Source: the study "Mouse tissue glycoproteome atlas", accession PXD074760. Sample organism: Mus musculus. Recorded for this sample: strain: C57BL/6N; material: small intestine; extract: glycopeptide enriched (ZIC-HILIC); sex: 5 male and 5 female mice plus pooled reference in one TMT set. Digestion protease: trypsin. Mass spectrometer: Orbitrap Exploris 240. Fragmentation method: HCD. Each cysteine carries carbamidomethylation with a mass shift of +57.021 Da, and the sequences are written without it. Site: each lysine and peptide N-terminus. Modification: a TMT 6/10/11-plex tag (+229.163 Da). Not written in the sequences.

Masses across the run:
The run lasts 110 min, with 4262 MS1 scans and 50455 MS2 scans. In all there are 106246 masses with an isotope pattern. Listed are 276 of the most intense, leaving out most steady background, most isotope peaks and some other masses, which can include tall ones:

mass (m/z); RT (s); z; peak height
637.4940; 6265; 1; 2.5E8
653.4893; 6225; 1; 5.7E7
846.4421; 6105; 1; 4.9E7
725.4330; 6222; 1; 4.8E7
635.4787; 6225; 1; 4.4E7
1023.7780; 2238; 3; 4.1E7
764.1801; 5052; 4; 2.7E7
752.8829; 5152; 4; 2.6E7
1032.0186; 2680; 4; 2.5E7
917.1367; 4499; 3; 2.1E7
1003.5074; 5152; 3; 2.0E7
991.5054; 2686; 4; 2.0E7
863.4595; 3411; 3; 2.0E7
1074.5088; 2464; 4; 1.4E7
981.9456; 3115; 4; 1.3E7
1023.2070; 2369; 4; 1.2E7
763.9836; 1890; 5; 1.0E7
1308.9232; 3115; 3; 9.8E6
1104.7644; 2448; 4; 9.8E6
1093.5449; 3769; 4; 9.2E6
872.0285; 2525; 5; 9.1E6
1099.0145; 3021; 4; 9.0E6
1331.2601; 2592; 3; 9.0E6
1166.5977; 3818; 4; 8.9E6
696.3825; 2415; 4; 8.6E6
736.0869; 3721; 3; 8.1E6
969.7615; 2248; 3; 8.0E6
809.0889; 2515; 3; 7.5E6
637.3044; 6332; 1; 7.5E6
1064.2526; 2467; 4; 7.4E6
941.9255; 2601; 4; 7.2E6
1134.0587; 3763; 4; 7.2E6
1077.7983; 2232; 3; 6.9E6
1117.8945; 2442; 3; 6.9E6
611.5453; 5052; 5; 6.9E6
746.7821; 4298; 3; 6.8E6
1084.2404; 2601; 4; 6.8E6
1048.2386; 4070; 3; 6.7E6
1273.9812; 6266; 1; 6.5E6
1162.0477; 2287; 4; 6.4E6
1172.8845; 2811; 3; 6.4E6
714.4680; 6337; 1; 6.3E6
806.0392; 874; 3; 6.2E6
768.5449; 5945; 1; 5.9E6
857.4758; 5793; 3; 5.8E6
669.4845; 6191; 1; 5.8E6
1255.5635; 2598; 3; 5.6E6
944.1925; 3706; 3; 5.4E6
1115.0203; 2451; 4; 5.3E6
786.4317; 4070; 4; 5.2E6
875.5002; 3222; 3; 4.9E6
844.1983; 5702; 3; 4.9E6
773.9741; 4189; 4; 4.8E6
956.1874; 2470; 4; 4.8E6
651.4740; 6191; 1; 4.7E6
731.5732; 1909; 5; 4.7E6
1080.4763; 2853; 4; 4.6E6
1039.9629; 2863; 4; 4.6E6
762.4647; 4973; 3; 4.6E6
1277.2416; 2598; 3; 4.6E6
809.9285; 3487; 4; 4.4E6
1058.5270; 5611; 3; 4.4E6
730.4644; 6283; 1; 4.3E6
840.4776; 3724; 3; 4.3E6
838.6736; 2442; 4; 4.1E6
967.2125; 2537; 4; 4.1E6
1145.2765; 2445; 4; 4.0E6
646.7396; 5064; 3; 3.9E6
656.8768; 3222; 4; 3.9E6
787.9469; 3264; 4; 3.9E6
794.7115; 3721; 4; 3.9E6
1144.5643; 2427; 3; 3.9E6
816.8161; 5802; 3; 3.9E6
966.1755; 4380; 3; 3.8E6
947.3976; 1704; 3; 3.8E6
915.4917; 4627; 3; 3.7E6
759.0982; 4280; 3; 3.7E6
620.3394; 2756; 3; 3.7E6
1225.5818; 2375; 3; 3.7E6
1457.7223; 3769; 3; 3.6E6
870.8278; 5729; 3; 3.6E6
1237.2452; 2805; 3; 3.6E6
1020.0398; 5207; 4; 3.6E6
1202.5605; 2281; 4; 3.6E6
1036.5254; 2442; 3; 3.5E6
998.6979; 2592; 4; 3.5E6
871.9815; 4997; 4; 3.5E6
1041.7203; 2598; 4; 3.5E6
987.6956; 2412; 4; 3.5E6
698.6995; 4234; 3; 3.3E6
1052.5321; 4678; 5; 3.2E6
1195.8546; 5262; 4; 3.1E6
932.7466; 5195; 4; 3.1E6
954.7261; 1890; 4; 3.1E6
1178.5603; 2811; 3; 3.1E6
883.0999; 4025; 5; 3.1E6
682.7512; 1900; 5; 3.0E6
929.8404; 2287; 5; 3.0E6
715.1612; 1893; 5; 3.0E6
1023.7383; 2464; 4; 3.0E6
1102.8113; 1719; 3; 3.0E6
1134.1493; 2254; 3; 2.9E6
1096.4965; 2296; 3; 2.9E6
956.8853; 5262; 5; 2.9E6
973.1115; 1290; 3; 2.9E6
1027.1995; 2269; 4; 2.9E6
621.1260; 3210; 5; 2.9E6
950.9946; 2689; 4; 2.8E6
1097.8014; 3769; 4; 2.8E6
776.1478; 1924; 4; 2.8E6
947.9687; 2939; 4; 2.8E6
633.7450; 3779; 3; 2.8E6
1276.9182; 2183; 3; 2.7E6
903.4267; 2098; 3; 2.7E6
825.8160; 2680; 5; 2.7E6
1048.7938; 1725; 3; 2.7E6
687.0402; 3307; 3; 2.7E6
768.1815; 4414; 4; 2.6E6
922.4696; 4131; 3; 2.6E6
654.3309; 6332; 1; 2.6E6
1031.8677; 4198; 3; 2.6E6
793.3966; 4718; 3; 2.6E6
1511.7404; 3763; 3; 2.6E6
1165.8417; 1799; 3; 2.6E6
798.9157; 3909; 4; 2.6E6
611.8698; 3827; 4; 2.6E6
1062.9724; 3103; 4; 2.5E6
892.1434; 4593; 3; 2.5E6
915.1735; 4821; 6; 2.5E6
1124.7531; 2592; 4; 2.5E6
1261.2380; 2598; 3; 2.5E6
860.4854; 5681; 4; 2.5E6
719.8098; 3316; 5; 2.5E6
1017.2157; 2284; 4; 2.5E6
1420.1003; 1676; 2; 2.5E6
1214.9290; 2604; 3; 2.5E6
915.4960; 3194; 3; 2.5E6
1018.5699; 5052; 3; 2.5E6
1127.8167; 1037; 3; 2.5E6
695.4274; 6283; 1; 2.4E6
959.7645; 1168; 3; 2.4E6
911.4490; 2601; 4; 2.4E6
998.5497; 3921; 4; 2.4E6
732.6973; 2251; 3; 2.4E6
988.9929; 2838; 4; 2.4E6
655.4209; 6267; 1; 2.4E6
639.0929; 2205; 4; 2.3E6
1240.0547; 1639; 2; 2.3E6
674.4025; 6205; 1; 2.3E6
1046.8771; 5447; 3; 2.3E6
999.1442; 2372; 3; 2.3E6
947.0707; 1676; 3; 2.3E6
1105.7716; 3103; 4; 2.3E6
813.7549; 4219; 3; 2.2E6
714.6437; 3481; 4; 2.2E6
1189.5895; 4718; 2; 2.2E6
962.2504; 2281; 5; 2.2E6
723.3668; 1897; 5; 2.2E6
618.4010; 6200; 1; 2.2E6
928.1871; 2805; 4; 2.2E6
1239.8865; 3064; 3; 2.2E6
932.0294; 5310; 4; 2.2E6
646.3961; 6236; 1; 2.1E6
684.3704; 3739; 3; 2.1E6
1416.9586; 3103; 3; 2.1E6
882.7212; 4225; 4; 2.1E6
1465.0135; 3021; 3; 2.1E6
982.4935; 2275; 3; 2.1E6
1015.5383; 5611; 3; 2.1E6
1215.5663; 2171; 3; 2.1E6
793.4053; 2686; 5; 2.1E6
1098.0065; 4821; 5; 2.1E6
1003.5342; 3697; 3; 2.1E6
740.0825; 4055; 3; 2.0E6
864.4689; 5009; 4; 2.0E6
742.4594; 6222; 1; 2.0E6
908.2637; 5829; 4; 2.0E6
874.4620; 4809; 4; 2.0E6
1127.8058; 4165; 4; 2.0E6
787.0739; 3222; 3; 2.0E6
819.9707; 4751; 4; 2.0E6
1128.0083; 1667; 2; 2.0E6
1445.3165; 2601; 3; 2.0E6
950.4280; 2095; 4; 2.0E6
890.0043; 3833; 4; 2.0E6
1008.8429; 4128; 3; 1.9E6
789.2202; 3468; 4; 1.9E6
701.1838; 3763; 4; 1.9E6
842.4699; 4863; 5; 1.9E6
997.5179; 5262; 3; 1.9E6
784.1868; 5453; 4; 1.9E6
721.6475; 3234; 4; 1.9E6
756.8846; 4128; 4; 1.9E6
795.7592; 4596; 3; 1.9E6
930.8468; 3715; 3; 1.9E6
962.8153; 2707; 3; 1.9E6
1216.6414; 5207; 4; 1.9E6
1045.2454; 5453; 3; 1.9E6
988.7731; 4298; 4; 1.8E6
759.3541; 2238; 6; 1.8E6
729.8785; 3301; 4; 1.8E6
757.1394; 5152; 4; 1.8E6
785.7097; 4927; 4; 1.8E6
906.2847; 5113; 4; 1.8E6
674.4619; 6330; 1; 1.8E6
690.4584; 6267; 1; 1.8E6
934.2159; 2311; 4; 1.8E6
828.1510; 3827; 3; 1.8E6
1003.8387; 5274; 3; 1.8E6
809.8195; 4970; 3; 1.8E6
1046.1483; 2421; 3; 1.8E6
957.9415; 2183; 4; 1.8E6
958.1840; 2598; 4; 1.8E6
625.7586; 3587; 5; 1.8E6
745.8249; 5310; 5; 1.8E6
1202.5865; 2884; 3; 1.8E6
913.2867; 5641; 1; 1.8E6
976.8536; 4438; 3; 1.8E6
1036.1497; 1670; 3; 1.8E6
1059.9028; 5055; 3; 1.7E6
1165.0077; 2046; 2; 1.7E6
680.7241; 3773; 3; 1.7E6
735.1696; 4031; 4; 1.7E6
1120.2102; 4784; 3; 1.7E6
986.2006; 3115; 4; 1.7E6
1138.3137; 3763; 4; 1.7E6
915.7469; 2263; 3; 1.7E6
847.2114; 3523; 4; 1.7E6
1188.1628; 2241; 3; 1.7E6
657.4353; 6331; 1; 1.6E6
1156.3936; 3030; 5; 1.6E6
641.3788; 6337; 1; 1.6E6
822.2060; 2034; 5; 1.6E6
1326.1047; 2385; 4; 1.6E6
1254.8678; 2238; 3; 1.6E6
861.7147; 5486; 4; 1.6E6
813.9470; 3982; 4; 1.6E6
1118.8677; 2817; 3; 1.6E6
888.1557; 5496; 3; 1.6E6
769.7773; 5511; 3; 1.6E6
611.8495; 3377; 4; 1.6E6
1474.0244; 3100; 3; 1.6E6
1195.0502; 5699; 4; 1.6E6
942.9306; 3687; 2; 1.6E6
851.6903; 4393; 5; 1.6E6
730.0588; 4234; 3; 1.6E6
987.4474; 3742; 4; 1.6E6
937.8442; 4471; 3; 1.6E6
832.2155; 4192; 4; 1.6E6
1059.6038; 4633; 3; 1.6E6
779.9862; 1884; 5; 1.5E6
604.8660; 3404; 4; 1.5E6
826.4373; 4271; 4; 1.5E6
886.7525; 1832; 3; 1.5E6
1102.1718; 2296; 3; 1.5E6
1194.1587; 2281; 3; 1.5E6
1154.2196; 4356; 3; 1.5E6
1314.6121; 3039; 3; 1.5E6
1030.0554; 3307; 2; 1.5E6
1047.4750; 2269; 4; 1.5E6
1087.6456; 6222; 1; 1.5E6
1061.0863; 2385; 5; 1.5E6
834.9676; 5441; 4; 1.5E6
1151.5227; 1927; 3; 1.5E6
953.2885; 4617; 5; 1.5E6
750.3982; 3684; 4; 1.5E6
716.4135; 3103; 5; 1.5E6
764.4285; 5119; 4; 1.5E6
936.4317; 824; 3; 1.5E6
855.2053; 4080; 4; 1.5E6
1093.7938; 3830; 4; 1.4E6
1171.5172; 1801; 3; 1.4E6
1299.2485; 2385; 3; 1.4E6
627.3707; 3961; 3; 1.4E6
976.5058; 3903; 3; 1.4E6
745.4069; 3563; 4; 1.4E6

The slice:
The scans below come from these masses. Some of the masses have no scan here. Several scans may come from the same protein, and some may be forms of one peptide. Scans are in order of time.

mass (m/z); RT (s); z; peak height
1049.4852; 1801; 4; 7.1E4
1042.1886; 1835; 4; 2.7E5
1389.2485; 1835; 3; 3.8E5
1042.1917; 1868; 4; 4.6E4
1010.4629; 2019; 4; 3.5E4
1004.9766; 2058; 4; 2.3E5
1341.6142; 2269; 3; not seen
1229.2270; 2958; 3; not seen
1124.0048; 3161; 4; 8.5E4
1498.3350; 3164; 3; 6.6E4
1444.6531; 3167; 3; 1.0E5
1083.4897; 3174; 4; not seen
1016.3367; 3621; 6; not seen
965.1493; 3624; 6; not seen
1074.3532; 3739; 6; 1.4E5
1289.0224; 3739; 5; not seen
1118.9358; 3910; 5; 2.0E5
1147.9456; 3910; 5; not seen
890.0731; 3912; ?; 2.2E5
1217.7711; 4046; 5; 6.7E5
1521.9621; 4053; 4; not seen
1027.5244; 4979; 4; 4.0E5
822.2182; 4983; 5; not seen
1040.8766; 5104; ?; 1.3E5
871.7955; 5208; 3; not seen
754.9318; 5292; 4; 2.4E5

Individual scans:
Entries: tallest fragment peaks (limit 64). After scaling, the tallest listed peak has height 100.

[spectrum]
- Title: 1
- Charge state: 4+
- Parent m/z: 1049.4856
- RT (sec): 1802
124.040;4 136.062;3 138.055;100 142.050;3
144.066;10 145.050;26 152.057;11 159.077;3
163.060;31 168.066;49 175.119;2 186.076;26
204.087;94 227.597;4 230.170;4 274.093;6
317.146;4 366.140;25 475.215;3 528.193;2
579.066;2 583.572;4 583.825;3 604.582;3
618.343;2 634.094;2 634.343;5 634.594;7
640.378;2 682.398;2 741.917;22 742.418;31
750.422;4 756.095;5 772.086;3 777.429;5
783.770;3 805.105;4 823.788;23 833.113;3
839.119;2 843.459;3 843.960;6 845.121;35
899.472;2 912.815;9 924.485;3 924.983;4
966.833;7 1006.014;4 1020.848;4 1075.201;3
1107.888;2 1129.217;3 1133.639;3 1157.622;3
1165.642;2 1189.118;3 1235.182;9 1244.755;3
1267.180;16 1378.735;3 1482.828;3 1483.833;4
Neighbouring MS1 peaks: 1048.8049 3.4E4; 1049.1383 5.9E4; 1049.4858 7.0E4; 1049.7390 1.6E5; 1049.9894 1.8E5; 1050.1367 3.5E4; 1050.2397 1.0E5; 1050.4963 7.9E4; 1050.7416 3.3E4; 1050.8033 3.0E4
Plausible peptides: no peptide assigned

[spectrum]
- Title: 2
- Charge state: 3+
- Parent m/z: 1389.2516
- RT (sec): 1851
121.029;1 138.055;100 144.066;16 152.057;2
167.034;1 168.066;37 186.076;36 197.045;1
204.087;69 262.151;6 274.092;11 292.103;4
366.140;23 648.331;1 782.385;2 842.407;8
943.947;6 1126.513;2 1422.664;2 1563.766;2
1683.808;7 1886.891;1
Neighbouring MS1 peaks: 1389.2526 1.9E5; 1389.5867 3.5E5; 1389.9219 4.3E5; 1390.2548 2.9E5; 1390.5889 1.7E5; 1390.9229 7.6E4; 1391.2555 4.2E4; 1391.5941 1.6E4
Plausible peptides:
  SCINESAIDSR with an N-glycan of about 2685 Da, composition not settled (0.90)
From: Neprilysin (Mme, Q61391)
Peaks accounted for: y_2 +SR = 262.15 | y_6 = 648.33 | HexNAc fragment = 138.06 | HexNAc fragment = 144.07 | HexNAc-2H2O = 168.07 | HexNAc-H2O = 186.08 | HexNAc = 204.09 | NeuAc-H2O = 274.09 | NeuAc = 292.10 | HexHexNAc = 366.14 | Y1++ = 842.41 | Y2++ = 943.95 | Y1 = 1683.81 | Y2 = 1886.89

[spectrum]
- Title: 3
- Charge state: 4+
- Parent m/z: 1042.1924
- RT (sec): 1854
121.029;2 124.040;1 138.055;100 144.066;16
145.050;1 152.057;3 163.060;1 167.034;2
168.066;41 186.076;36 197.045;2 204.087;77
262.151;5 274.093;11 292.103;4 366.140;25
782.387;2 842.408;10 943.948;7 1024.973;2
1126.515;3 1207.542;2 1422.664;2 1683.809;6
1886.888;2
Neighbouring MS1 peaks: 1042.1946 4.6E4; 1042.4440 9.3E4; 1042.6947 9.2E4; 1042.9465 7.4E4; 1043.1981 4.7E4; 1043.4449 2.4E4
Plausible peptides: no reliable match

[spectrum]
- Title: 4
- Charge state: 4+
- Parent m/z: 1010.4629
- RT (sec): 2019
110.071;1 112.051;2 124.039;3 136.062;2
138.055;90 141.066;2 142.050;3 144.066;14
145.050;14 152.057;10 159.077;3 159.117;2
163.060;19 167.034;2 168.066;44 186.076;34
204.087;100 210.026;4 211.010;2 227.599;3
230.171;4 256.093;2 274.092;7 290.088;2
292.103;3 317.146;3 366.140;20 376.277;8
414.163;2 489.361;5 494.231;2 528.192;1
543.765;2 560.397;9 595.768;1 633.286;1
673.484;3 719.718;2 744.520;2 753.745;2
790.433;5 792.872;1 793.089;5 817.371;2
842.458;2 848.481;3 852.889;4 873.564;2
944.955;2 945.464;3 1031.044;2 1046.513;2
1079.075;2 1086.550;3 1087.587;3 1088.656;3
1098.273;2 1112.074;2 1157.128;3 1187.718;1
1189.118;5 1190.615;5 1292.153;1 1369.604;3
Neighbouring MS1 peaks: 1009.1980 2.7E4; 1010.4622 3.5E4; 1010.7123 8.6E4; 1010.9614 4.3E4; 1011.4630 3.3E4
Plausible peptides:
  SM[+15.9949]AGSGHNVSQEAIAIK carrying about 1865 Da of N-glycan of unsettled composition (0.90)
From: CMP-N-acetylneuraminate-beta-galactosamide-alpha-2,3-sialyltransferase 4 (St3gal4, Q91Y74)
Peaks accounted for: y_1 +K = 376.28 | y_2 +I = 489.36 | y_3 +A = 560.40 | y_4 +I = 673.48 | y_5 +A = 744.52 | y_6 +E = 873.56 | y_8 +SQ = 1088.66 | y_9 +V = 1187.72 | b_8++ = 494.23 | b_9++ +V = 543.77 | HexNAc fragment = 138.06 | HexNAc fragment = 144.07 | HexNAc-2H2O = 168.07 | HexNAc-H2O = 186.08 | HexNAc = 204.09 | HexHexNAc = 366.14 | Hex2HexNAc = 528.19 | Y1+++ = 793.09 | Y0++ = 1087.59 | Y1++ = 1189.12 | imm(H) = 110.07 | intact tag = 230.17

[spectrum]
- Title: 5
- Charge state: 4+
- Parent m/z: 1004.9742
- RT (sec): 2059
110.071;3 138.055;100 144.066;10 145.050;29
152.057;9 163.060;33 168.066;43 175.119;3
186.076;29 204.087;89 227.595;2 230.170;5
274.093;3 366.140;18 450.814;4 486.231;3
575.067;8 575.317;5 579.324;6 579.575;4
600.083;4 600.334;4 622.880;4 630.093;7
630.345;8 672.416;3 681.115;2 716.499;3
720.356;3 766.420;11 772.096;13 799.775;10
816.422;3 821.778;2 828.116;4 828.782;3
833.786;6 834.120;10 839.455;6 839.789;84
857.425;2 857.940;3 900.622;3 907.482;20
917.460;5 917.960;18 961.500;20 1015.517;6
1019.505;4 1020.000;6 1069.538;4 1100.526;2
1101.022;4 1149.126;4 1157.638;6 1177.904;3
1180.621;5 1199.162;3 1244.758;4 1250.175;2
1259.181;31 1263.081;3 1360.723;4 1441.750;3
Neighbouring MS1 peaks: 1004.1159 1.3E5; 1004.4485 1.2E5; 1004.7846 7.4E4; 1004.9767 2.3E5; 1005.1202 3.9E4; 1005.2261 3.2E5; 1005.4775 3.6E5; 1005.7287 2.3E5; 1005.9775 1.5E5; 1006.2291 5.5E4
Plausible peptides:
  SMAGSGHN[+1702.5813]VSQEAIAIKR (0.90)
From: CMP-N-acetylneuraminate-beta-galactosamide-alpha-2,3-sialyltransferase 4 (St3gal4, Q91Y74)
Peaks accounted for: y_1 +R = 175.12 | y_4 +AIK = 716.50 | y_6 +AI = 900.62 | y_6++ = 450.81 | y_9 +SQE = 1244.76 | y_9++ = 622.88 | y_10++ +V = 672.42 | b_6 = 720.36 | b_7 +H = 857.43 | b_8++ +N = 486.23 | HexNAc fragment = 138.06 | HexNAc fragment = 144.07 | HexNAc-2H2O = 168.07 | HexNAc-H2O = 186.08 | HexNAc = 204.09 | HexHexNAc = 366.14 | Y0++++ = 579.32 | Y1++++ = 630.09 | Y0+++ = 772.10 | Y1+++ = 839.79 | Y2+++ = 907.48 | Y3+++ = 961.50 | Y4+++ = 1015.52 | Y5+++ = 1069.54 | Y0++ = 1157.64 | Y1++ = 1259.18 | Y2++ = 1360.72 | Y3++ = 1441.75 | imm(H) = 110.07 | intact tag = 230.17 | Y0++++ M+1 = 579.58 | Y1++++ M+1 = 630.35

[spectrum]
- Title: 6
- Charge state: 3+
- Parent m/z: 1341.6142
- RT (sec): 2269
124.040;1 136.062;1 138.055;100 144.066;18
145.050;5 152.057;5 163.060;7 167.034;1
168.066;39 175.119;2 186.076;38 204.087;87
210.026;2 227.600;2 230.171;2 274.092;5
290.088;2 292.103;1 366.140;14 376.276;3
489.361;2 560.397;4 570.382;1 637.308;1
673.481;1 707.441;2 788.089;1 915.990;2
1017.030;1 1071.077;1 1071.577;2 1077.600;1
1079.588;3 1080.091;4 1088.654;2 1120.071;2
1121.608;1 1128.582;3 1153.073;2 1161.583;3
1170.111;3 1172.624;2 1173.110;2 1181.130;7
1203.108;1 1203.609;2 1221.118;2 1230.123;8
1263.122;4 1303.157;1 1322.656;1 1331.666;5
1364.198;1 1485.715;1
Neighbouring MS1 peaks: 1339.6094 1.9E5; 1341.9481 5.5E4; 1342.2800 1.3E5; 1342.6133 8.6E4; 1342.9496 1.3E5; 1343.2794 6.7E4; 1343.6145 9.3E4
Plausible peptides:
  SMAGSGHNVSQEAIAIK with an N-glycan of about 1865 Da, composition not settled (0.90)
From: CMP-N-acetylneuraminate-beta-galactosamide-alpha-2,3-sialyltransferase 4 (St3gal4, Q91Y74)
Peaks accounted for: y_1 +K = 376.28 | y_2 +I = 489.36 | y_3 +A = 560.40 | y_4 +I = 673.48 | y_8 = 1088.65 | HexNAc fragment = 138.06 | HexNAc fragment = 144.07 | HexNAc-2H2O = 168.07 | HexNAc-H2O = 186.08 | HexNAc = 204.09 | HexHexNAc = 366.14 | Y0++ = 1079.59 | Y1++ = 1181.13 | intact tag = 230.17 | Y0++ M+1 = 1080.09

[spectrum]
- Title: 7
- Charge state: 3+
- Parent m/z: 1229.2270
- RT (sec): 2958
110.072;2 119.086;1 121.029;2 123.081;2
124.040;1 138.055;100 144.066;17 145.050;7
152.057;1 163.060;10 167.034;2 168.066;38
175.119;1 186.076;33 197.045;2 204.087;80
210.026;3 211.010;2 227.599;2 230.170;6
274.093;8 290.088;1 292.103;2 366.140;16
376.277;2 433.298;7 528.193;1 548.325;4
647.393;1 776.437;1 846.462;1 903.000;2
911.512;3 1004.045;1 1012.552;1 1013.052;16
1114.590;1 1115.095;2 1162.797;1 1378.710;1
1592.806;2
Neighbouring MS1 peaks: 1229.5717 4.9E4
Plausible peptides: unknown

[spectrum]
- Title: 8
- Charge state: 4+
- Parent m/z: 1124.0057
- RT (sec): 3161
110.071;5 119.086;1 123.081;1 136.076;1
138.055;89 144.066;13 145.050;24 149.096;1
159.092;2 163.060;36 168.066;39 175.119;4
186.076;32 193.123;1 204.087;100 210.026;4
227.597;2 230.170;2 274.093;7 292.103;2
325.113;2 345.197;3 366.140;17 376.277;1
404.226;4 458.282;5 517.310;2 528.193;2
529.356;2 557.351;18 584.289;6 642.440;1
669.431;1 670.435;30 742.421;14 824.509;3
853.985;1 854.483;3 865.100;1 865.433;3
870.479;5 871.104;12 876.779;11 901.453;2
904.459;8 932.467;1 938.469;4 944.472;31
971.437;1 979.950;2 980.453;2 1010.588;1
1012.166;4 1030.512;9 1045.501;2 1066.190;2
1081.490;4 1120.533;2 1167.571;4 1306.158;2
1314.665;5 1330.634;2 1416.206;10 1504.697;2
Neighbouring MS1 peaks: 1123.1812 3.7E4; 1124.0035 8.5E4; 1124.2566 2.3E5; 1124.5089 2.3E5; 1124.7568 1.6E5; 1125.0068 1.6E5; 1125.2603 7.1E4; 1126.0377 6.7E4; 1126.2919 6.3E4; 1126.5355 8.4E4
Plausible peptides:
  DLVIPGWNSSYHCQPQITQR carrying about 1865 Da of N-glycan of unsettled composition (0.90)
From: Scavenger receptor cysteine-rich domain-containing protein DMBT1 (Dmbt1, Q60997)
Peaks accounted for: y_1 +R = 175.12 | y_3 +TQ = 404.23 | y_4 +I = 517.31 | y_6 +PQ = 742.42 | y_7 +Q = 870.48 | y_8 +C = 1030.51 | y_9 +H = 1167.57 | y_9++ = 584.29 | y_10 +Y = 1330.63 | y_12 +SS = 1504.70 | y_16++ = 979.95 | b_1 +D = 345.20 | b_2 +L = 458.28 | b_3 +V = 557.35 | b_4 +I = 670.44 | b_6 +PG = 824.51 | b_7 +W = 1010.59 | y_16-NH3++ = 971.44 | a_3 = 529.36 | a_4 = 642.44 | HexNAc fragment = 138.06 | HexNAc fragment = 144.07 | HexNAc-2H2O = 168.07 | HexNAc-H2O = 186.08 | HexNAc = 204.09 | HexHexNAc = 366.14 | Hex2HexNAc = 528.19 | Y0+++ = 876.78 | Y1+++ = 944.47 | Y2+++ = 1012.17 | Y3+++ = 1066.19 | Y0++ = 1314.67 | Y1++ = 1416.21 | imm(H) = 110.07 | imm(Y) = 136.08 | imm(W) = 159.09 | intact tag = 230.17 | y_16++ M+1 = 980.45

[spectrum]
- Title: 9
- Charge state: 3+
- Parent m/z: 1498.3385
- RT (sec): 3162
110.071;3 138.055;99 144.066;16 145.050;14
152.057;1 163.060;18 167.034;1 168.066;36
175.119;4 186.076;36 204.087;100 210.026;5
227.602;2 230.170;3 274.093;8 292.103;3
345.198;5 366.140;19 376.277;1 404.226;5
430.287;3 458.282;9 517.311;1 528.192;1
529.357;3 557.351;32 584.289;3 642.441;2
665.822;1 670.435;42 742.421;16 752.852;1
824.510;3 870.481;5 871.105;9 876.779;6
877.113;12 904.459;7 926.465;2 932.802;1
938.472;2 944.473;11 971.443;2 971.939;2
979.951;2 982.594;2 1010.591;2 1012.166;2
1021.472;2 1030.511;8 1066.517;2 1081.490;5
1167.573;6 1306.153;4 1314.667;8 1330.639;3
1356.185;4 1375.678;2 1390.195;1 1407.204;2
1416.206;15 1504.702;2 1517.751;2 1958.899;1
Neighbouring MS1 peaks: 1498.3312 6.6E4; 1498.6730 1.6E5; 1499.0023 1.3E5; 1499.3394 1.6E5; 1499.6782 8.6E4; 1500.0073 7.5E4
Plausible peptides:
  DLVIPGWNSSYHCQPQITQR plus an N-glycan near 1865 Da; its composition is open (0.90)
From: Scavenger receptor cysteine-rich domain-containing protein DMBT1 (Dmbt1, Q60997)
Peaks accounted for: y_1 +R = 175.12 | y_3 +TQ = 404.23 | y_4 +I = 517.31 | y_6 +PQ = 742.42 | y_7 +Q = 870.48 | y_8 +C = 1030.51 | y_9 +H = 1167.57 | y_9++ = 584.29 | y_10 +Y = 1330.64 | y_10++ = 665.82 | y_12 +SS = 1504.70 | y_12++ = 752.85 | y_16 = 1958.90 | y_16++ = 979.95 | b_1 +D = 345.20 | b_2 +L = 458.28 | b_3 +V = 557.35 | b_4 +I = 670.44 | b_6 +PG = 824.51 | b_7 +W = 1010.59 | y_16-NH3++ = 971.44 | a_2 = 430.29 | a_3 = 529.36 | a_4 = 642.44 | a_7 = 982.59 | HexNAc fragment = 138.06 | HexNAc fragment = 144.07 | HexNAc-2H2O = 168.07 | HexNAc-H2O = 186.08 | HexNAc = 204.09 | HexHexNAc = 366.14 | Hex2HexNAc = 528.19 | Y0+++ = 876.78 | Y1+++ = 944.47 | Y2+++ = 1012.17 | Y0++ = 1314.67 | Y1++ = 1416.21 | Y2++ = 1517.75 | imm(H) = 110.07 | intact tag = 230.17 | Y0+++ M+1 = 877.11 | y_16-NH3++ M+1 = 971.94

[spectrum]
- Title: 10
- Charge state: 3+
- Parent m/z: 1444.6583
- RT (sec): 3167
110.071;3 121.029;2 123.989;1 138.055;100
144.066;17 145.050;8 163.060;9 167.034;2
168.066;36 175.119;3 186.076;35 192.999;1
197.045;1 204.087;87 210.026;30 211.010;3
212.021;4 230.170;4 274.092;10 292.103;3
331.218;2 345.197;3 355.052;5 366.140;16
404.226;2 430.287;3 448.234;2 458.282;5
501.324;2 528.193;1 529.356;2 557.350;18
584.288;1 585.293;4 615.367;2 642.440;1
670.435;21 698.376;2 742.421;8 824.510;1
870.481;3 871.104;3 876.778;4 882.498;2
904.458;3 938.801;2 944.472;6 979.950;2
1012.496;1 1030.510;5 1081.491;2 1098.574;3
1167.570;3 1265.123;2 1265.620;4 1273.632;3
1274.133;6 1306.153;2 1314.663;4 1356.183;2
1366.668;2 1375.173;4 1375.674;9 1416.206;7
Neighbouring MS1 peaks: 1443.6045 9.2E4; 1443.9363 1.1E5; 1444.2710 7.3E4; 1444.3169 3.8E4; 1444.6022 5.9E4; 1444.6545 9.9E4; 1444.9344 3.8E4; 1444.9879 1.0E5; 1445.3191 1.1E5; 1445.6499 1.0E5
Plausible peptides:
  DLVIPGWNSSYHCQPQITQR with an N-glycan of about 1703 Da, composition not settled, taking the precursor as the M+1 isotope peak (0.90)
From: Scavenger receptor cysteine-rich domain-containing protein DMBT1 (Dmbt1, Q60997)
Peaks accounted for: y_1 +R = 175.12 | y_3 +TQ = 404.23 | y_6 +PQI = 742.42 | y_7 +Q = 870.48 | y_8 +C = 1030.51 | y_9 +H = 1167.57 | y_9++ = 584.29 | y_16++ = 979.95 | b_1 +D = 345.20 | b_2 +L = 458.28 | b_3 +V = 557.35 | b_4 +I = 670.44 | b_6 +PG = 824.51 | y_8-H2O = 1012.50 | a_2 = 430.29 | a_3 = 529.36 | a_4 = 642.44 | HexNAc fragment = 138.06 | HexNAc fragment = 144.07 | HexNAc-2H2O = 168.07 | HexNAc-H2O = 186.08 | HexNAc = 204.09 | HexHexNAc = 366.14 | Hex2HexNAc = 528.19 | Y0+++ = 876.78 | Y1+++ = 944.47 | Y0++ = 1314.66 | Y1++ = 1416.21 | imm(H) = 110.07 | intact tag = 230.17

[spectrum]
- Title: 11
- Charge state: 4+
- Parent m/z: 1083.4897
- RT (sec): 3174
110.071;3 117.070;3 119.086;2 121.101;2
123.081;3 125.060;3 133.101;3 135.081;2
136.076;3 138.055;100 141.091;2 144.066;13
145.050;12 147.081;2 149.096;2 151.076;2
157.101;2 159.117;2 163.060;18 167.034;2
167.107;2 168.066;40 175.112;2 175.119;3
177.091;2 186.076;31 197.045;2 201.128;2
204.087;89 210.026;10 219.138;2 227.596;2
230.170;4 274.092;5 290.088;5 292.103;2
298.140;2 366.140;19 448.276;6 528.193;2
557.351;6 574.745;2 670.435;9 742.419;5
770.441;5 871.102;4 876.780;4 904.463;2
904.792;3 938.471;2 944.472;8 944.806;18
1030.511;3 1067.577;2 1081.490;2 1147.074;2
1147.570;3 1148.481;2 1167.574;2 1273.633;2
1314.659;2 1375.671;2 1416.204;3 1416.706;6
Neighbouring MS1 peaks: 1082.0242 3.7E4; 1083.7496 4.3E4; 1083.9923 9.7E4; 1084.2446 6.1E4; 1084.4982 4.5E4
Plausible peptides:
  DLVIPGWNSSYHCQPQITQR, glycosylated (about 1703 Da of glycan, composition uncertain) (0.90)
From: Scavenger receptor cysteine-rich domain-containing protein DMBT1 (Dmbt1, Q60997)
Peaks accounted for: y_1 +R = 175.12 | y_6 = 742.42 | y_8 +CQ = 1030.51 | y_9 +H = 1167.57 | b_3 +DLV = 557.35 | b_4 +I = 670.44 | HexNAc fragment = 138.06 | HexNAc fragment = 144.07 | HexNAc-2H2O = 168.07 | HexNAc-H2O = 186.08 | HexNAc = 204.09 | HexHexNAc = 366.14 | Hex2HexNAc = 528.19 | Y0+++ = 876.78 | Y1+++ = 944.47 | Y0++ = 1314.66 | Y1++ = 1416.20 | imm(H) = 110.07 | imm(Y) = 136.08 | intact tag = 230.17 | Y1+++ M+1 = 944.81 | Y1++ M+1 = 1416.71

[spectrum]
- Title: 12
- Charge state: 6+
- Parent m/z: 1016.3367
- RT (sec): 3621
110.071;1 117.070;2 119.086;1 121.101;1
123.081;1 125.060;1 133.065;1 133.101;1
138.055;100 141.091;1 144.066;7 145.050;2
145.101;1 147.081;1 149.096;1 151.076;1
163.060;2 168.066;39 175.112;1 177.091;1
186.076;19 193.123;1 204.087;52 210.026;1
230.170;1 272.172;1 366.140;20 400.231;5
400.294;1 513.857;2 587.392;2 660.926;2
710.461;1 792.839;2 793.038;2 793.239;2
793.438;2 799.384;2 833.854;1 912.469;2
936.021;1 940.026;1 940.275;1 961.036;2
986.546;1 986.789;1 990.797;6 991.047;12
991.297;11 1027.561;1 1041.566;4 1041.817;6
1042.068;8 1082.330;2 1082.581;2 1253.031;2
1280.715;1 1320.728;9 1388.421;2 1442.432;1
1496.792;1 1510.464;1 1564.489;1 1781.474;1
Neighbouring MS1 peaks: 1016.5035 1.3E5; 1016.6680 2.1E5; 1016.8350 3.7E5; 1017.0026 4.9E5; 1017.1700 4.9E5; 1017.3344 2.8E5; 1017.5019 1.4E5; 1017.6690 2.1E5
Plausible peptides:
  KVLINFFVGTDDKNSTQHIIHFDQPR plus an N-glycan near 2335 Da; its composition is open, taking the precursor as the M+1 isotope peak (0.90)
From: Neprilysin (Mme, Q61391)
Peaks accounted for: y_2 +PR = 272.17 | y_3 +Q = 400.23 | y_6 +HFD = 799.38 | y_7 +I = 912.47 | b_3++ +KVL = 400.29 | b_5++ +IN = 513.86 | b_6++ +F = 587.39 | b_7++ +F = 660.93 | b_8++ +V = 710.46 | HexNAc fragment = 138.06 | HexNAc fragment = 144.07 | HexNAc-2H2O = 168.07 | HexNAc-H2O = 186.08 | HexNAc = 204.09 | HexHexNAc = 366.14 | Y1^5 = 792.84 | Y0++++ = 940.03 | Y1++++ = 990.80 | Y2++++ = 1041.57 | Y0+++ = 1253.03 | Y1+++ = 1320.73 | Y2+++ = 1388.42 | Y3+++ = 1442.43 | imm(H) = 110.07 | intact tag = 230.17 | Y1^5 M+1 = 793.04 | Y1^5 M+2 = 793.24 | Y1^5 M+3 = 793.44 | Y0++++ M+1 = 940.28 | Y1++++ M+1 = 991.05 | Y1++++ M+2 = 991.30 | Y2++++ M+1 = 1041.82 | Y2++++ M+2 = 1042.07

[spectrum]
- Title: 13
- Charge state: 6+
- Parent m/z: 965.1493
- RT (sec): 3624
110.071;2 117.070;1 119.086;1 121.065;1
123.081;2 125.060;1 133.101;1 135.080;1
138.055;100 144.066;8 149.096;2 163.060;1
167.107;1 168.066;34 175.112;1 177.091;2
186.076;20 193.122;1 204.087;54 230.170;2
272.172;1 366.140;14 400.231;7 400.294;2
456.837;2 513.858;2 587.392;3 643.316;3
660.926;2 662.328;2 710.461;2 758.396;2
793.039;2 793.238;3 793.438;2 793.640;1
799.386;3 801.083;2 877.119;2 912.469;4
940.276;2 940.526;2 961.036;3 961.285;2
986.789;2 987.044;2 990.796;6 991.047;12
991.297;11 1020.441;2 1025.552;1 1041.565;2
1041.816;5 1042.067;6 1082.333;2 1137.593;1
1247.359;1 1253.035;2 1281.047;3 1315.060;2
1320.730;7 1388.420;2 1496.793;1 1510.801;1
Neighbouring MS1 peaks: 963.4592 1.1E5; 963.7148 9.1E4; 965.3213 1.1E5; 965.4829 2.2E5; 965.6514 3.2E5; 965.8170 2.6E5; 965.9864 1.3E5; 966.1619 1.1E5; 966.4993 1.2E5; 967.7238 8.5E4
Plausible peptides:
  KVLINFFVGTDDKN[+2028.7404]STQHIIHFDQPR (0.90)
From: Neprilysin (Mme, Q61391)
Peaks accounted for: y_2 +PR = 272.17 | y_3 +Q = 400.23 | y_5 +FD = 662.33 | y_6 +H = 799.39 | y_7 +I = 912.47 | y_8 +I = 1025.55 | b_3++ +KVL = 400.29 | b_4++ +I = 456.84 | b_5++ +N = 513.86 | b_6++ +F = 587.39 | b_7++ +F = 660.93 | b_8++ +V = 710.46 | HexNAc fragment = 138.06 | HexNAc fragment = 144.07 | HexNAc-2H2O = 168.07 | HexNAc-H2O = 186.08 | HexNAc = 204.09 | HexHexNAc = 366.14 | Y1++++ = 990.80 | Y2++++ = 1041.57 | Y0+++ = 1253.04 | Y1+++ = 1320.73 | Y2+++ = 1388.42 | imm(H) = 110.07 | intact tag = 230.17 | Y1++++ M+1 = 991.05 | Y1++++ M+2 = 991.30 | Y2++++ M+1 = 1041.82 | Y2++++ M+2 = 1042.07

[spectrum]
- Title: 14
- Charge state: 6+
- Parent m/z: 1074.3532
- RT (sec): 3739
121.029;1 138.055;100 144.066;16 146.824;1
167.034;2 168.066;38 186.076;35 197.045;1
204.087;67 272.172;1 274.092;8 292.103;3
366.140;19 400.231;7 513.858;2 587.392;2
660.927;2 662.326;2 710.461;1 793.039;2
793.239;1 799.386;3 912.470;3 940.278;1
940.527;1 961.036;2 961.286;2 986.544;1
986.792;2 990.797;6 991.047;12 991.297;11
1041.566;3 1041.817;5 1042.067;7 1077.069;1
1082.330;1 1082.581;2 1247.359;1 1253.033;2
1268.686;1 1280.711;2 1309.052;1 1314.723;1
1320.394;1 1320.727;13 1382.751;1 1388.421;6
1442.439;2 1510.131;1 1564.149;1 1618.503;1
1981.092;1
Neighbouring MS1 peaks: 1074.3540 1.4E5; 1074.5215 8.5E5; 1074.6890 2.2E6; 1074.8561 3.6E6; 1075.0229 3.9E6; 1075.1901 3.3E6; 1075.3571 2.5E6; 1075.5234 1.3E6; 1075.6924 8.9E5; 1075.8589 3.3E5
Plausible peptides:
  KVLINFFVGTDDKNSTQHIIHFDQPR with an N-glycan of about 2684 Da, composition not settled (0.90)
From: Neprilysin (Mme, Q61391)
Peaks accounted for: y_2 +PR = 272.17 | y_3 +Q = 400.23 | y_5 +FD = 662.33 | y_6 +H = 799.39 | y_7 +I = 912.47 | b_5++ = 513.86 | b_6++ +F = 587.39 | b_7++ +F = 660.93 | b_8++ +V = 710.46 | HexNAc fragment = 138.06 | HexNAc fragment = 144.07 | HexNAc-2H2O = 168.07 | HexNAc-H2O = 186.08 | HexNAc = 204.09 | NeuAc-H2O = 274.09 | NeuAc = 292.10 | HexHexNAc = 366.14 | Y1++++ = 990.80 | Y2++++ = 1041.57 | Y0+++ = 1253.03 | Y1+++ = 1320.73 | Y2+++ = 1388.42 | Y3+++ = 1442.44 | Y1++++ M+1 = 991.05 | Y1++++ M+2 = 991.30 | Y2++++ M+1 = 1041.82 | Y2++++ M+2 = 1042.07

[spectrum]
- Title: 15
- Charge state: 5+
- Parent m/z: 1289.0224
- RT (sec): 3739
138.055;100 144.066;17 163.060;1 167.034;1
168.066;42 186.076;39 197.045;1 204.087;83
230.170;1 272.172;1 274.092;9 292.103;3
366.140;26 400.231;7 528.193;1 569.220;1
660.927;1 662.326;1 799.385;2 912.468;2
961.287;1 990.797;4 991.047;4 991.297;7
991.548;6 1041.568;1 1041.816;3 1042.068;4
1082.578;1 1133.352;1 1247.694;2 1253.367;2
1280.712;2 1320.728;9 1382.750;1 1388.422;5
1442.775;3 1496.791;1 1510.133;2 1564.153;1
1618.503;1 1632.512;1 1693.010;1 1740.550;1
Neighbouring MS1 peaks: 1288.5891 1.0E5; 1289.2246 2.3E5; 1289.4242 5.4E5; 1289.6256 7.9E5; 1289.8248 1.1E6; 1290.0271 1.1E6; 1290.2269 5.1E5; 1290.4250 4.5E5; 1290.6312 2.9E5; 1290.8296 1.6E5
Plausible peptides:
  KVLINFFVGTDDKNSTQHIIHFDQPR plus an N-glycan near 2684 Da; its composition is open (0.90)
From: Neprilysin (Mme, Q61391)
Peaks accounted for: y_2 +PR = 272.17 | y_3 +Q = 400.23 | y_5 +FD = 662.33 | y_6 +H = 799.39 | y_7 +I = 912.47 | b_7++ = 660.93 | b_11 = 1693.01 | HexNAc fragment = 138.06 | HexNAc fragment = 144.07 | HexNAc-2H2O = 168.07 | HexNAc-H2O = 186.08 | HexNAc = 204.09 | NeuAc-H2O = 274.09 | NeuAc = 292.10 | HexHexNAc = 366.14 | Hex2HexNAc = 528.19 | Y1++++ = 990.80 | Y2++++ = 1041.57 | Y1+++ = 1320.73 | Y2+++ = 1388.42 | intact tag = 230.17 | Y1++++ M+1 = 991.05 | Y1++++ M+2 = 991.30 | Y1++++ M+3 = 991.55 | Y2++++ M+1 = 1041.82 | Y2++++ M+2 = 1042.07

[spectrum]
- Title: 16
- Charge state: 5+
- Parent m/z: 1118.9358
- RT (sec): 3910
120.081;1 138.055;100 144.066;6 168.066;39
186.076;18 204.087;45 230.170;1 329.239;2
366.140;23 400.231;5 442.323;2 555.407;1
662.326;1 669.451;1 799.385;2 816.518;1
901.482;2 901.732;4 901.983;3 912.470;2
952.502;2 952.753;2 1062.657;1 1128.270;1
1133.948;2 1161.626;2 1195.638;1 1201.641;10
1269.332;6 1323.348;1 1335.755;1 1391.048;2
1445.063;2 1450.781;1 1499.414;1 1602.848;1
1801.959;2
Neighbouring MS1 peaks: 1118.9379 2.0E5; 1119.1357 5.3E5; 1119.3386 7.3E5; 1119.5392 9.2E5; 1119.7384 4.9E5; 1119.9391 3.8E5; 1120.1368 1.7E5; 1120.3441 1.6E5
Plausible peptides:
  VLINFFVGTDDKN[+2190.7932]STQHIIHFDQPR (0.90)
From: Neprilysin (Mme, Q61391)
Peaks accounted for: y_3 +QPR = 400.23 | y_5 +FD = 662.33 | y_6 +H = 799.39 | y_7 +I = 912.47 | b_1 +V = 329.24 | b_2 +L = 442.32 | b_3 +I = 555.41 | b_4 +N = 669.45 | b_5 +F = 816.52 | b_7 +FV = 1062.66 | b_10 +GTD = 1335.76 | b_11 +D = 1450.78 | HexNAc fragment = 138.06 | HexNAc fragment = 144.07 | HexNAc-2H2O = 168.07 | HexNAc-H2O = 186.08 | HexNAc = 204.09 | HexHexNAc = 366.14 | Y1++++ = 901.48 | Y0+++ = 1133.95 | Y1+++ = 1201.64 | Y2+++ = 1269.33 | Y3+++ = 1323.35 | Y1++ = 1801.96 | imm(F) = 120.08 | intact tag = 230.17 | Y1++++ M+1 = 901.73 | Y1++++ M+2 = 901.98

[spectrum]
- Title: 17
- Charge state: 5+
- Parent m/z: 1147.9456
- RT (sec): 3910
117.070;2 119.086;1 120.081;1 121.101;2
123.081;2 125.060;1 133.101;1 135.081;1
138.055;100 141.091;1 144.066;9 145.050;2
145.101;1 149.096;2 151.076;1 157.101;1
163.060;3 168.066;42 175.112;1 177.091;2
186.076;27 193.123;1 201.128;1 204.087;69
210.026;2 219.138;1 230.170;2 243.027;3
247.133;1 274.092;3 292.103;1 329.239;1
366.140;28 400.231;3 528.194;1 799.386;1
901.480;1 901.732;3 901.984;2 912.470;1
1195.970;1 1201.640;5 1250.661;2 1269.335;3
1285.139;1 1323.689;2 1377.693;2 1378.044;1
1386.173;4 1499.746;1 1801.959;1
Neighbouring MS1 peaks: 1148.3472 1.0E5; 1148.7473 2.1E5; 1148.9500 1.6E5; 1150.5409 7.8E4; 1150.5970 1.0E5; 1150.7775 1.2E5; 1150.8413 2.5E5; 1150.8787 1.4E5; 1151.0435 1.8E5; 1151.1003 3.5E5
Plausible peptides: unidentified

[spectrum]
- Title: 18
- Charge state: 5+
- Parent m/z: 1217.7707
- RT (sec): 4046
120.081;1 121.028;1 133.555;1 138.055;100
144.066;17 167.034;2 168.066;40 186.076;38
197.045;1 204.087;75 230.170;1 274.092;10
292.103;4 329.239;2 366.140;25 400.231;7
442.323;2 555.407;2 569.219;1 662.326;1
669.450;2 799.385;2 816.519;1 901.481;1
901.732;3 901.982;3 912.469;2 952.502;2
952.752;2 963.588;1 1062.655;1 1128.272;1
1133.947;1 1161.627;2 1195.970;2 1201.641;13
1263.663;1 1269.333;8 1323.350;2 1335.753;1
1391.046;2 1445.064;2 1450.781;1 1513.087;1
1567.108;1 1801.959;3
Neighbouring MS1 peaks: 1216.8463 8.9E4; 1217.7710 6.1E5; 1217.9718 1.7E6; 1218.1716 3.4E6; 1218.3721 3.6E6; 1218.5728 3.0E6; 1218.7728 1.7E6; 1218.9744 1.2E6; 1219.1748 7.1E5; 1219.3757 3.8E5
Plausible peptides:
  VLINFFVGTDDKN[+2684.9680]STQHIIHFDQPR (0.90)
From: Neprilysin (Mme, Q61391)
Peaks accounted for: y_3 +QPR = 400.23 | y_5 +FD = 662.33 | y_6 +H = 799.39 | y_7 +I = 912.47 | b_1 +V = 329.24 | b_2 +L = 442.32 | b_3 +I = 555.41 | b_4 +N = 669.45 | b_5 +F = 816.52 | b_6 +F = 963.59 | b_7 +V = 1062.66 | b_10 +GTD = 1335.75 | b_11 +D = 1450.78 | HexNAc fragment = 138.06 | HexNAc fragment = 144.07 | HexNAc-2H2O = 168.07 | HexNAc-H2O = 186.08 | HexNAc = 204.09 | NeuAc-H2O = 274.09 | NeuAc = 292.10 | HexHexNAc = 366.14 | Y1++++ = 901.48 | Y0+++ = 1133.95 | Y1+++ = 1201.64 | Y2+++ = 1269.33 | Y3+++ = 1323.35 | Y1++ = 1801.96 | imm(F) = 120.08 | intact tag = 230.17 | Y1++++ M+1 = 901.73 | Y1++++ M+2 = 901.98

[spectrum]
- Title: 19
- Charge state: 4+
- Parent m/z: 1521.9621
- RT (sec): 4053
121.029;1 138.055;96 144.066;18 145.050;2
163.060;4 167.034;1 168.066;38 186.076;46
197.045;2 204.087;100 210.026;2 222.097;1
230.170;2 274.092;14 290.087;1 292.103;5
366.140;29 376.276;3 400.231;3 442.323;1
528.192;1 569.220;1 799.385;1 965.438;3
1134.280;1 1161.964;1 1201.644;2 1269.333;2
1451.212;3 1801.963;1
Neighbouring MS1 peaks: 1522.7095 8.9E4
Plausible peptides: unknown

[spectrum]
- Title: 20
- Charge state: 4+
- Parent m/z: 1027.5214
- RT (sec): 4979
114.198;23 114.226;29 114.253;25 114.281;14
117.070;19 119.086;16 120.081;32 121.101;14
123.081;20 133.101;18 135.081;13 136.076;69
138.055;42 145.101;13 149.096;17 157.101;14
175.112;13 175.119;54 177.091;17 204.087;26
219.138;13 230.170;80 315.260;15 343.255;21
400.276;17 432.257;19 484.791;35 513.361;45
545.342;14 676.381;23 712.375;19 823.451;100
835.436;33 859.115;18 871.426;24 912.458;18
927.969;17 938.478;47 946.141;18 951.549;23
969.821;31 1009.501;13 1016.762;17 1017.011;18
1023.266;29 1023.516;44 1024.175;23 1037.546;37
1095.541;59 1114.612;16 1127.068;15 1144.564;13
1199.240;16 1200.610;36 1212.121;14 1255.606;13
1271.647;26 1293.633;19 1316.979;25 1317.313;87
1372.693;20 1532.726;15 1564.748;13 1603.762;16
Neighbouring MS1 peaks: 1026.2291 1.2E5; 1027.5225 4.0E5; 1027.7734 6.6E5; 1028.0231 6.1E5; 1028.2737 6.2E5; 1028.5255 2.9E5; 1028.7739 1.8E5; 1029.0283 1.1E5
Plausible peptides:
  LGLPSRDYYECTGIYKEACTAYVDFMISVAR (0.99)
From: Neprilysin (Mme, Q61391)
Peaks accounted for: y_1 +R = 175.12 | y_4 +SVA = 432.26 | y_5 +I = 545.34 | y_6 +M = 676.38 | y_7 +F = 823.45 | y_8 +D = 938.48 | y_9 +V = 1037.55 | y_10 +Y = 1200.61 | y_11 +A = 1271.65 | y_12 +T = 1372.69 | y_13 +C = 1532.73 | y_14 +A = 1603.76 | y_17++ +YKE = 1127.07 | y_19++ +GI = 1212.12 | y_30+++ = 1255.61 | b_1 +L = 343.26 | b_2 +G = 400.28 | b_3 +L = 513.36 | b_7++ = 484.79 | b_10++ +YYE = 712.38 | b_13++ +CTG = 871.43 | b_14++ +I = 927.97 | b_15++ +Y = 1009.50 | b_17+++ +KE = 835.44 | b_18+++ +A = 859.12 | b_19+++ +C = 912.46 | b_20+++ +T = 946.14 | b_21+++ +A = 969.82 | b_22+++ +Y = 1024.18 | b_24+++ +VD = 1095.54 | b_25+++ +F = 1144.56 | b_7-NH3 = 951.55 | b_8-NH3 = 1114.61 | a_1 = 315.26 | prec-NH3++++ = 1023.27 | imm(F) = 120.08 | imm(Y) = 136.08 | intact tag = 230.17 | prec-NH3++++ M+1 = 1023.52

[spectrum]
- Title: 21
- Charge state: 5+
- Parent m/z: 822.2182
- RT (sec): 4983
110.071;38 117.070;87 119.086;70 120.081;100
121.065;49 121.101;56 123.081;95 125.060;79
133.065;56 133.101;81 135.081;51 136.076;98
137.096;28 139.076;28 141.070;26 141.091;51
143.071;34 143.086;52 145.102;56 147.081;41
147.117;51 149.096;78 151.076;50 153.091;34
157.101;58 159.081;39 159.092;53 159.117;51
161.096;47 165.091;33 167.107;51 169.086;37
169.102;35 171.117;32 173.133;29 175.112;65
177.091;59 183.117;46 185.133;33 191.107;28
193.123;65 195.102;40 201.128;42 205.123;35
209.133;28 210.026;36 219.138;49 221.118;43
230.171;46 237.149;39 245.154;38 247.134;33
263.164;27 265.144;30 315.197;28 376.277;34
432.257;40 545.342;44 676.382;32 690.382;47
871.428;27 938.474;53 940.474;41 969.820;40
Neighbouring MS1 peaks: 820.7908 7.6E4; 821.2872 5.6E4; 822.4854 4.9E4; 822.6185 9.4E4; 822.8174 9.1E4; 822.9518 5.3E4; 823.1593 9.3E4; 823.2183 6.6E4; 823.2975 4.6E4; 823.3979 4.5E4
The same neutral mass as scan 20, at another charge and at about the same time. Recurring here: that scan's b_13++, b_21+++, y_4, y_5, y_6 and y_8.
Plausible peptides:
  LGLPSRDYYECTGIYKEACTAYVDFMISVAR (0.60)
From: Neprilysin (Mme, Q61391), if the peptide is right
Peaks accounted for: y_4 = 432.26 | y_5 +I = 545.34 | y_6 +M = 676.38 | y_8 +DF = 938.47 | b_13++ = 871.43 | b_21+++ = 969.82 | imm(F) = 120.08 | imm(Y) = 136.08 | intact tag = 230.17

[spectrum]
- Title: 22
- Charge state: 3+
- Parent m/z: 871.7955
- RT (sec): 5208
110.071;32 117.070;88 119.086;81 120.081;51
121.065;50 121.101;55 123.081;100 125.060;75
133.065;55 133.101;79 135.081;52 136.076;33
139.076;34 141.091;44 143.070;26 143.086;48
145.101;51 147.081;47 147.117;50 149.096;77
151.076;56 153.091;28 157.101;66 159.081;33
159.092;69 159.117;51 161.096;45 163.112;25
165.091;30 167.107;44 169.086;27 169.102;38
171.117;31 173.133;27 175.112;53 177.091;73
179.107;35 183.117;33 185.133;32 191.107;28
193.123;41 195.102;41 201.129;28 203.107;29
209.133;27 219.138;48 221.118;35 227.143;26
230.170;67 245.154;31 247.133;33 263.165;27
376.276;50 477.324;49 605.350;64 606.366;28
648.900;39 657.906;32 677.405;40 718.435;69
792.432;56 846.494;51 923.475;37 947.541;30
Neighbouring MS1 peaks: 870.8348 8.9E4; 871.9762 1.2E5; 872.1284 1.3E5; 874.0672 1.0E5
Plausible peptides:
  EVFIQTLDDLTWMDAETK (0.99)
From: Neprilysin (Mme, Q61391)
Peaks accounted for: y_1 +K = 376.28 | y_2 +T = 477.32 | y_3 +E = 606.37 | y_4 +A = 677.41 | y_5 +D = 792.43 | y_6 +M = 923.48 | b_3 +EVF = 605.35 | b_4 +I = 718.44 | b_5 +Q = 846.49 | b_6 +T = 947.54 | imm(F) = 120.08 | imm(W) = 159.09 | intact tag = 230.17

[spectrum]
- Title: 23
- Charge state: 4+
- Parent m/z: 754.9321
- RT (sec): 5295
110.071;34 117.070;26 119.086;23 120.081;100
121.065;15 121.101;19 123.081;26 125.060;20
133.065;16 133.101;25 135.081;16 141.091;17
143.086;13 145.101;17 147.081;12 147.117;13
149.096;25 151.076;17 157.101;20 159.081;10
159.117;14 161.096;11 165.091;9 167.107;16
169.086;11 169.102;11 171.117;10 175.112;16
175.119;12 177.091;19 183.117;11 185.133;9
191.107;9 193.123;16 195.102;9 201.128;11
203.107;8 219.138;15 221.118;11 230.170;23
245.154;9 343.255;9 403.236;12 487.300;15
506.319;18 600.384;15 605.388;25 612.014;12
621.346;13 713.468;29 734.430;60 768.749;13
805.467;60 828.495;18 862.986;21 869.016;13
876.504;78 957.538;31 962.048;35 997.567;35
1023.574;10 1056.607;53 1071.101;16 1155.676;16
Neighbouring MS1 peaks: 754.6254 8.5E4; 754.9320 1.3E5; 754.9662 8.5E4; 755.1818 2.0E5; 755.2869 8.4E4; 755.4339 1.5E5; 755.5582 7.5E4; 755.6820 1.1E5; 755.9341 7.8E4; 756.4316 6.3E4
Plausible peptides:
  LYVEAAFAGESKHVVEDLIAQIR (0.99)
From: Neprilysin (Mme, Q61391)
Peaks accounted for: y_1 +R = 175.12 | y_4 +AQI = 487.30 | y_5 +I = 600.38 | y_6 +L = 713.47 | y_7 +D = 828.50 | y_8 +E = 957.54 | y_9 +V = 1056.61 | y_10 +V = 1155.68 | y_13++ +SKH = 869.02 | y_15++ +GE = 962.05 | y_16++ +A = 997.57 | y_17++ +F = 1071.10 | b_1 +L = 343.26 | b_2 +Y = 506.32 | b_3 +V = 605.39 | b_4 +E = 734.43 | b_5 +A = 805.47 | b_6 +A = 876.50 | b_7 +F = 1023.57 | b_12++ = 862.99 | b_13+++ +H = 621.35 | b_17+++ = 768.75 | imm(H) = 110.07 | imm(F) = 120.08 | intact tag = 230.17

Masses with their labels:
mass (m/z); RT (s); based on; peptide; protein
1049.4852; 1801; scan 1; not assigned; -
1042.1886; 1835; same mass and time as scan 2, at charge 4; SCINESAIDSR, glycosylated (about 2685 Da of glycan, composition uncertain); Mme
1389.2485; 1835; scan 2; SCINESAIDSR plus an N-glycan near 2685 Da; its composition is open; Mme
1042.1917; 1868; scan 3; not assigned; -
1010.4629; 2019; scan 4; SM[+15.9949]AGSGHNVSQEAIAIK, glycosylated (about 1865 Da of glycan, composition uncertain); St3gal4
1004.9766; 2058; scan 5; SMAGSGHN[+1702.5813]VSQEAIAIKR; St3gal4
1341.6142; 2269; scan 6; SMAGSGHNVSQEAIAIK plus an N-glycan near 1865 Da; its composition is open; St3gal4
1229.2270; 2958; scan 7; not assigned; -
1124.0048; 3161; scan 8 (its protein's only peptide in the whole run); DLVIPGWNSSYHCQPQITQR plus an N-glycan near 1865 Da; its composition is open; Dmbt1 (rests on one peptide)
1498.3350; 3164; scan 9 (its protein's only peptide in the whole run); DLVIPGWNSSYHCQPQITQR, glycosylated (about 1865 Da of glycan, composition uncertain); Dmbt1 (rests on one peptide)
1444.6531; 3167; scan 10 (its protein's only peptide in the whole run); DLVIPGWNSSYHCQPQITQR carrying about 1703 Da of N-glycan of unsettled composition, taking the precursor as the M+1 isotope peak; Dmbt1 (rests on one peptide)
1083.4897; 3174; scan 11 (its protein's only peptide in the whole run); DLVIPGWNSSYHCQPQITQR carrying about 1703 Da of N-glycan of unsettled composition; Dmbt1 (rests on one peptide)
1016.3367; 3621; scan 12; KVLINFFVGTDDKNSTQHIIHFDQPR, glycosylated (about 2335 Da of glycan, composition uncertain), taking the precursor as the M+1 isotope peak; Mme
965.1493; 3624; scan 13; KVLINFFVGTDDKN[+2028.7404]STQHIIHFDQPR; Mme
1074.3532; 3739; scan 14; KVLINFFVGTDDKNSTQHIIHFDQPR carrying about 2684 Da of N-glycan of unsettled composition; Mme
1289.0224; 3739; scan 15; KVLINFFVGTDDKNSTQHIIHFDQPR, glycosylated (about 2684 Da of glycan, composition uncertain); Mme
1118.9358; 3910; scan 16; VLINFFVGTDDKN[+2190.7932]STQHIIHFDQPR; Mme
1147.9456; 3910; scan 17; not assigned; -
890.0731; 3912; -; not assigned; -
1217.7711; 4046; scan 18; VLINFFVGTDDKN[+2684.9680]STQHIIHFDQPR; Mme
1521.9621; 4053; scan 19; not assigned; -
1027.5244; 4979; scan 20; LGLPSRDYYECTGIYKEACTAYVDFMISVAR; Mme
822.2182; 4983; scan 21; LGLPSRDYYECTGIYKEACTAYVDFMISVAR (uncertain); Mme, if the peptide is right
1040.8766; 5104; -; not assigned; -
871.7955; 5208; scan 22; EVFIQTLDDLTWMDAETK; Mme
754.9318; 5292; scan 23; LYVEAAFAGESKHVVEDLIAQIR; Mme

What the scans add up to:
- Scans 2, 12, 13, 14, 15, 16, 18, 20, 22 and 23: 6 peptides of Neprilysin (Mme, Q61391). These scans cover residues 142-152, 198-254 and 426-466 of its 750 residues. Scan 21 may belong here too.
- Scans 4, 5 and 6: 2 peptides of CMP-N-acetylneuraminate-beta-galactosamide-alpha-2,3-sialyltransferase 4 (St3gal4, Q91Y74). These scans cover residues 303-320 of its 333 residues.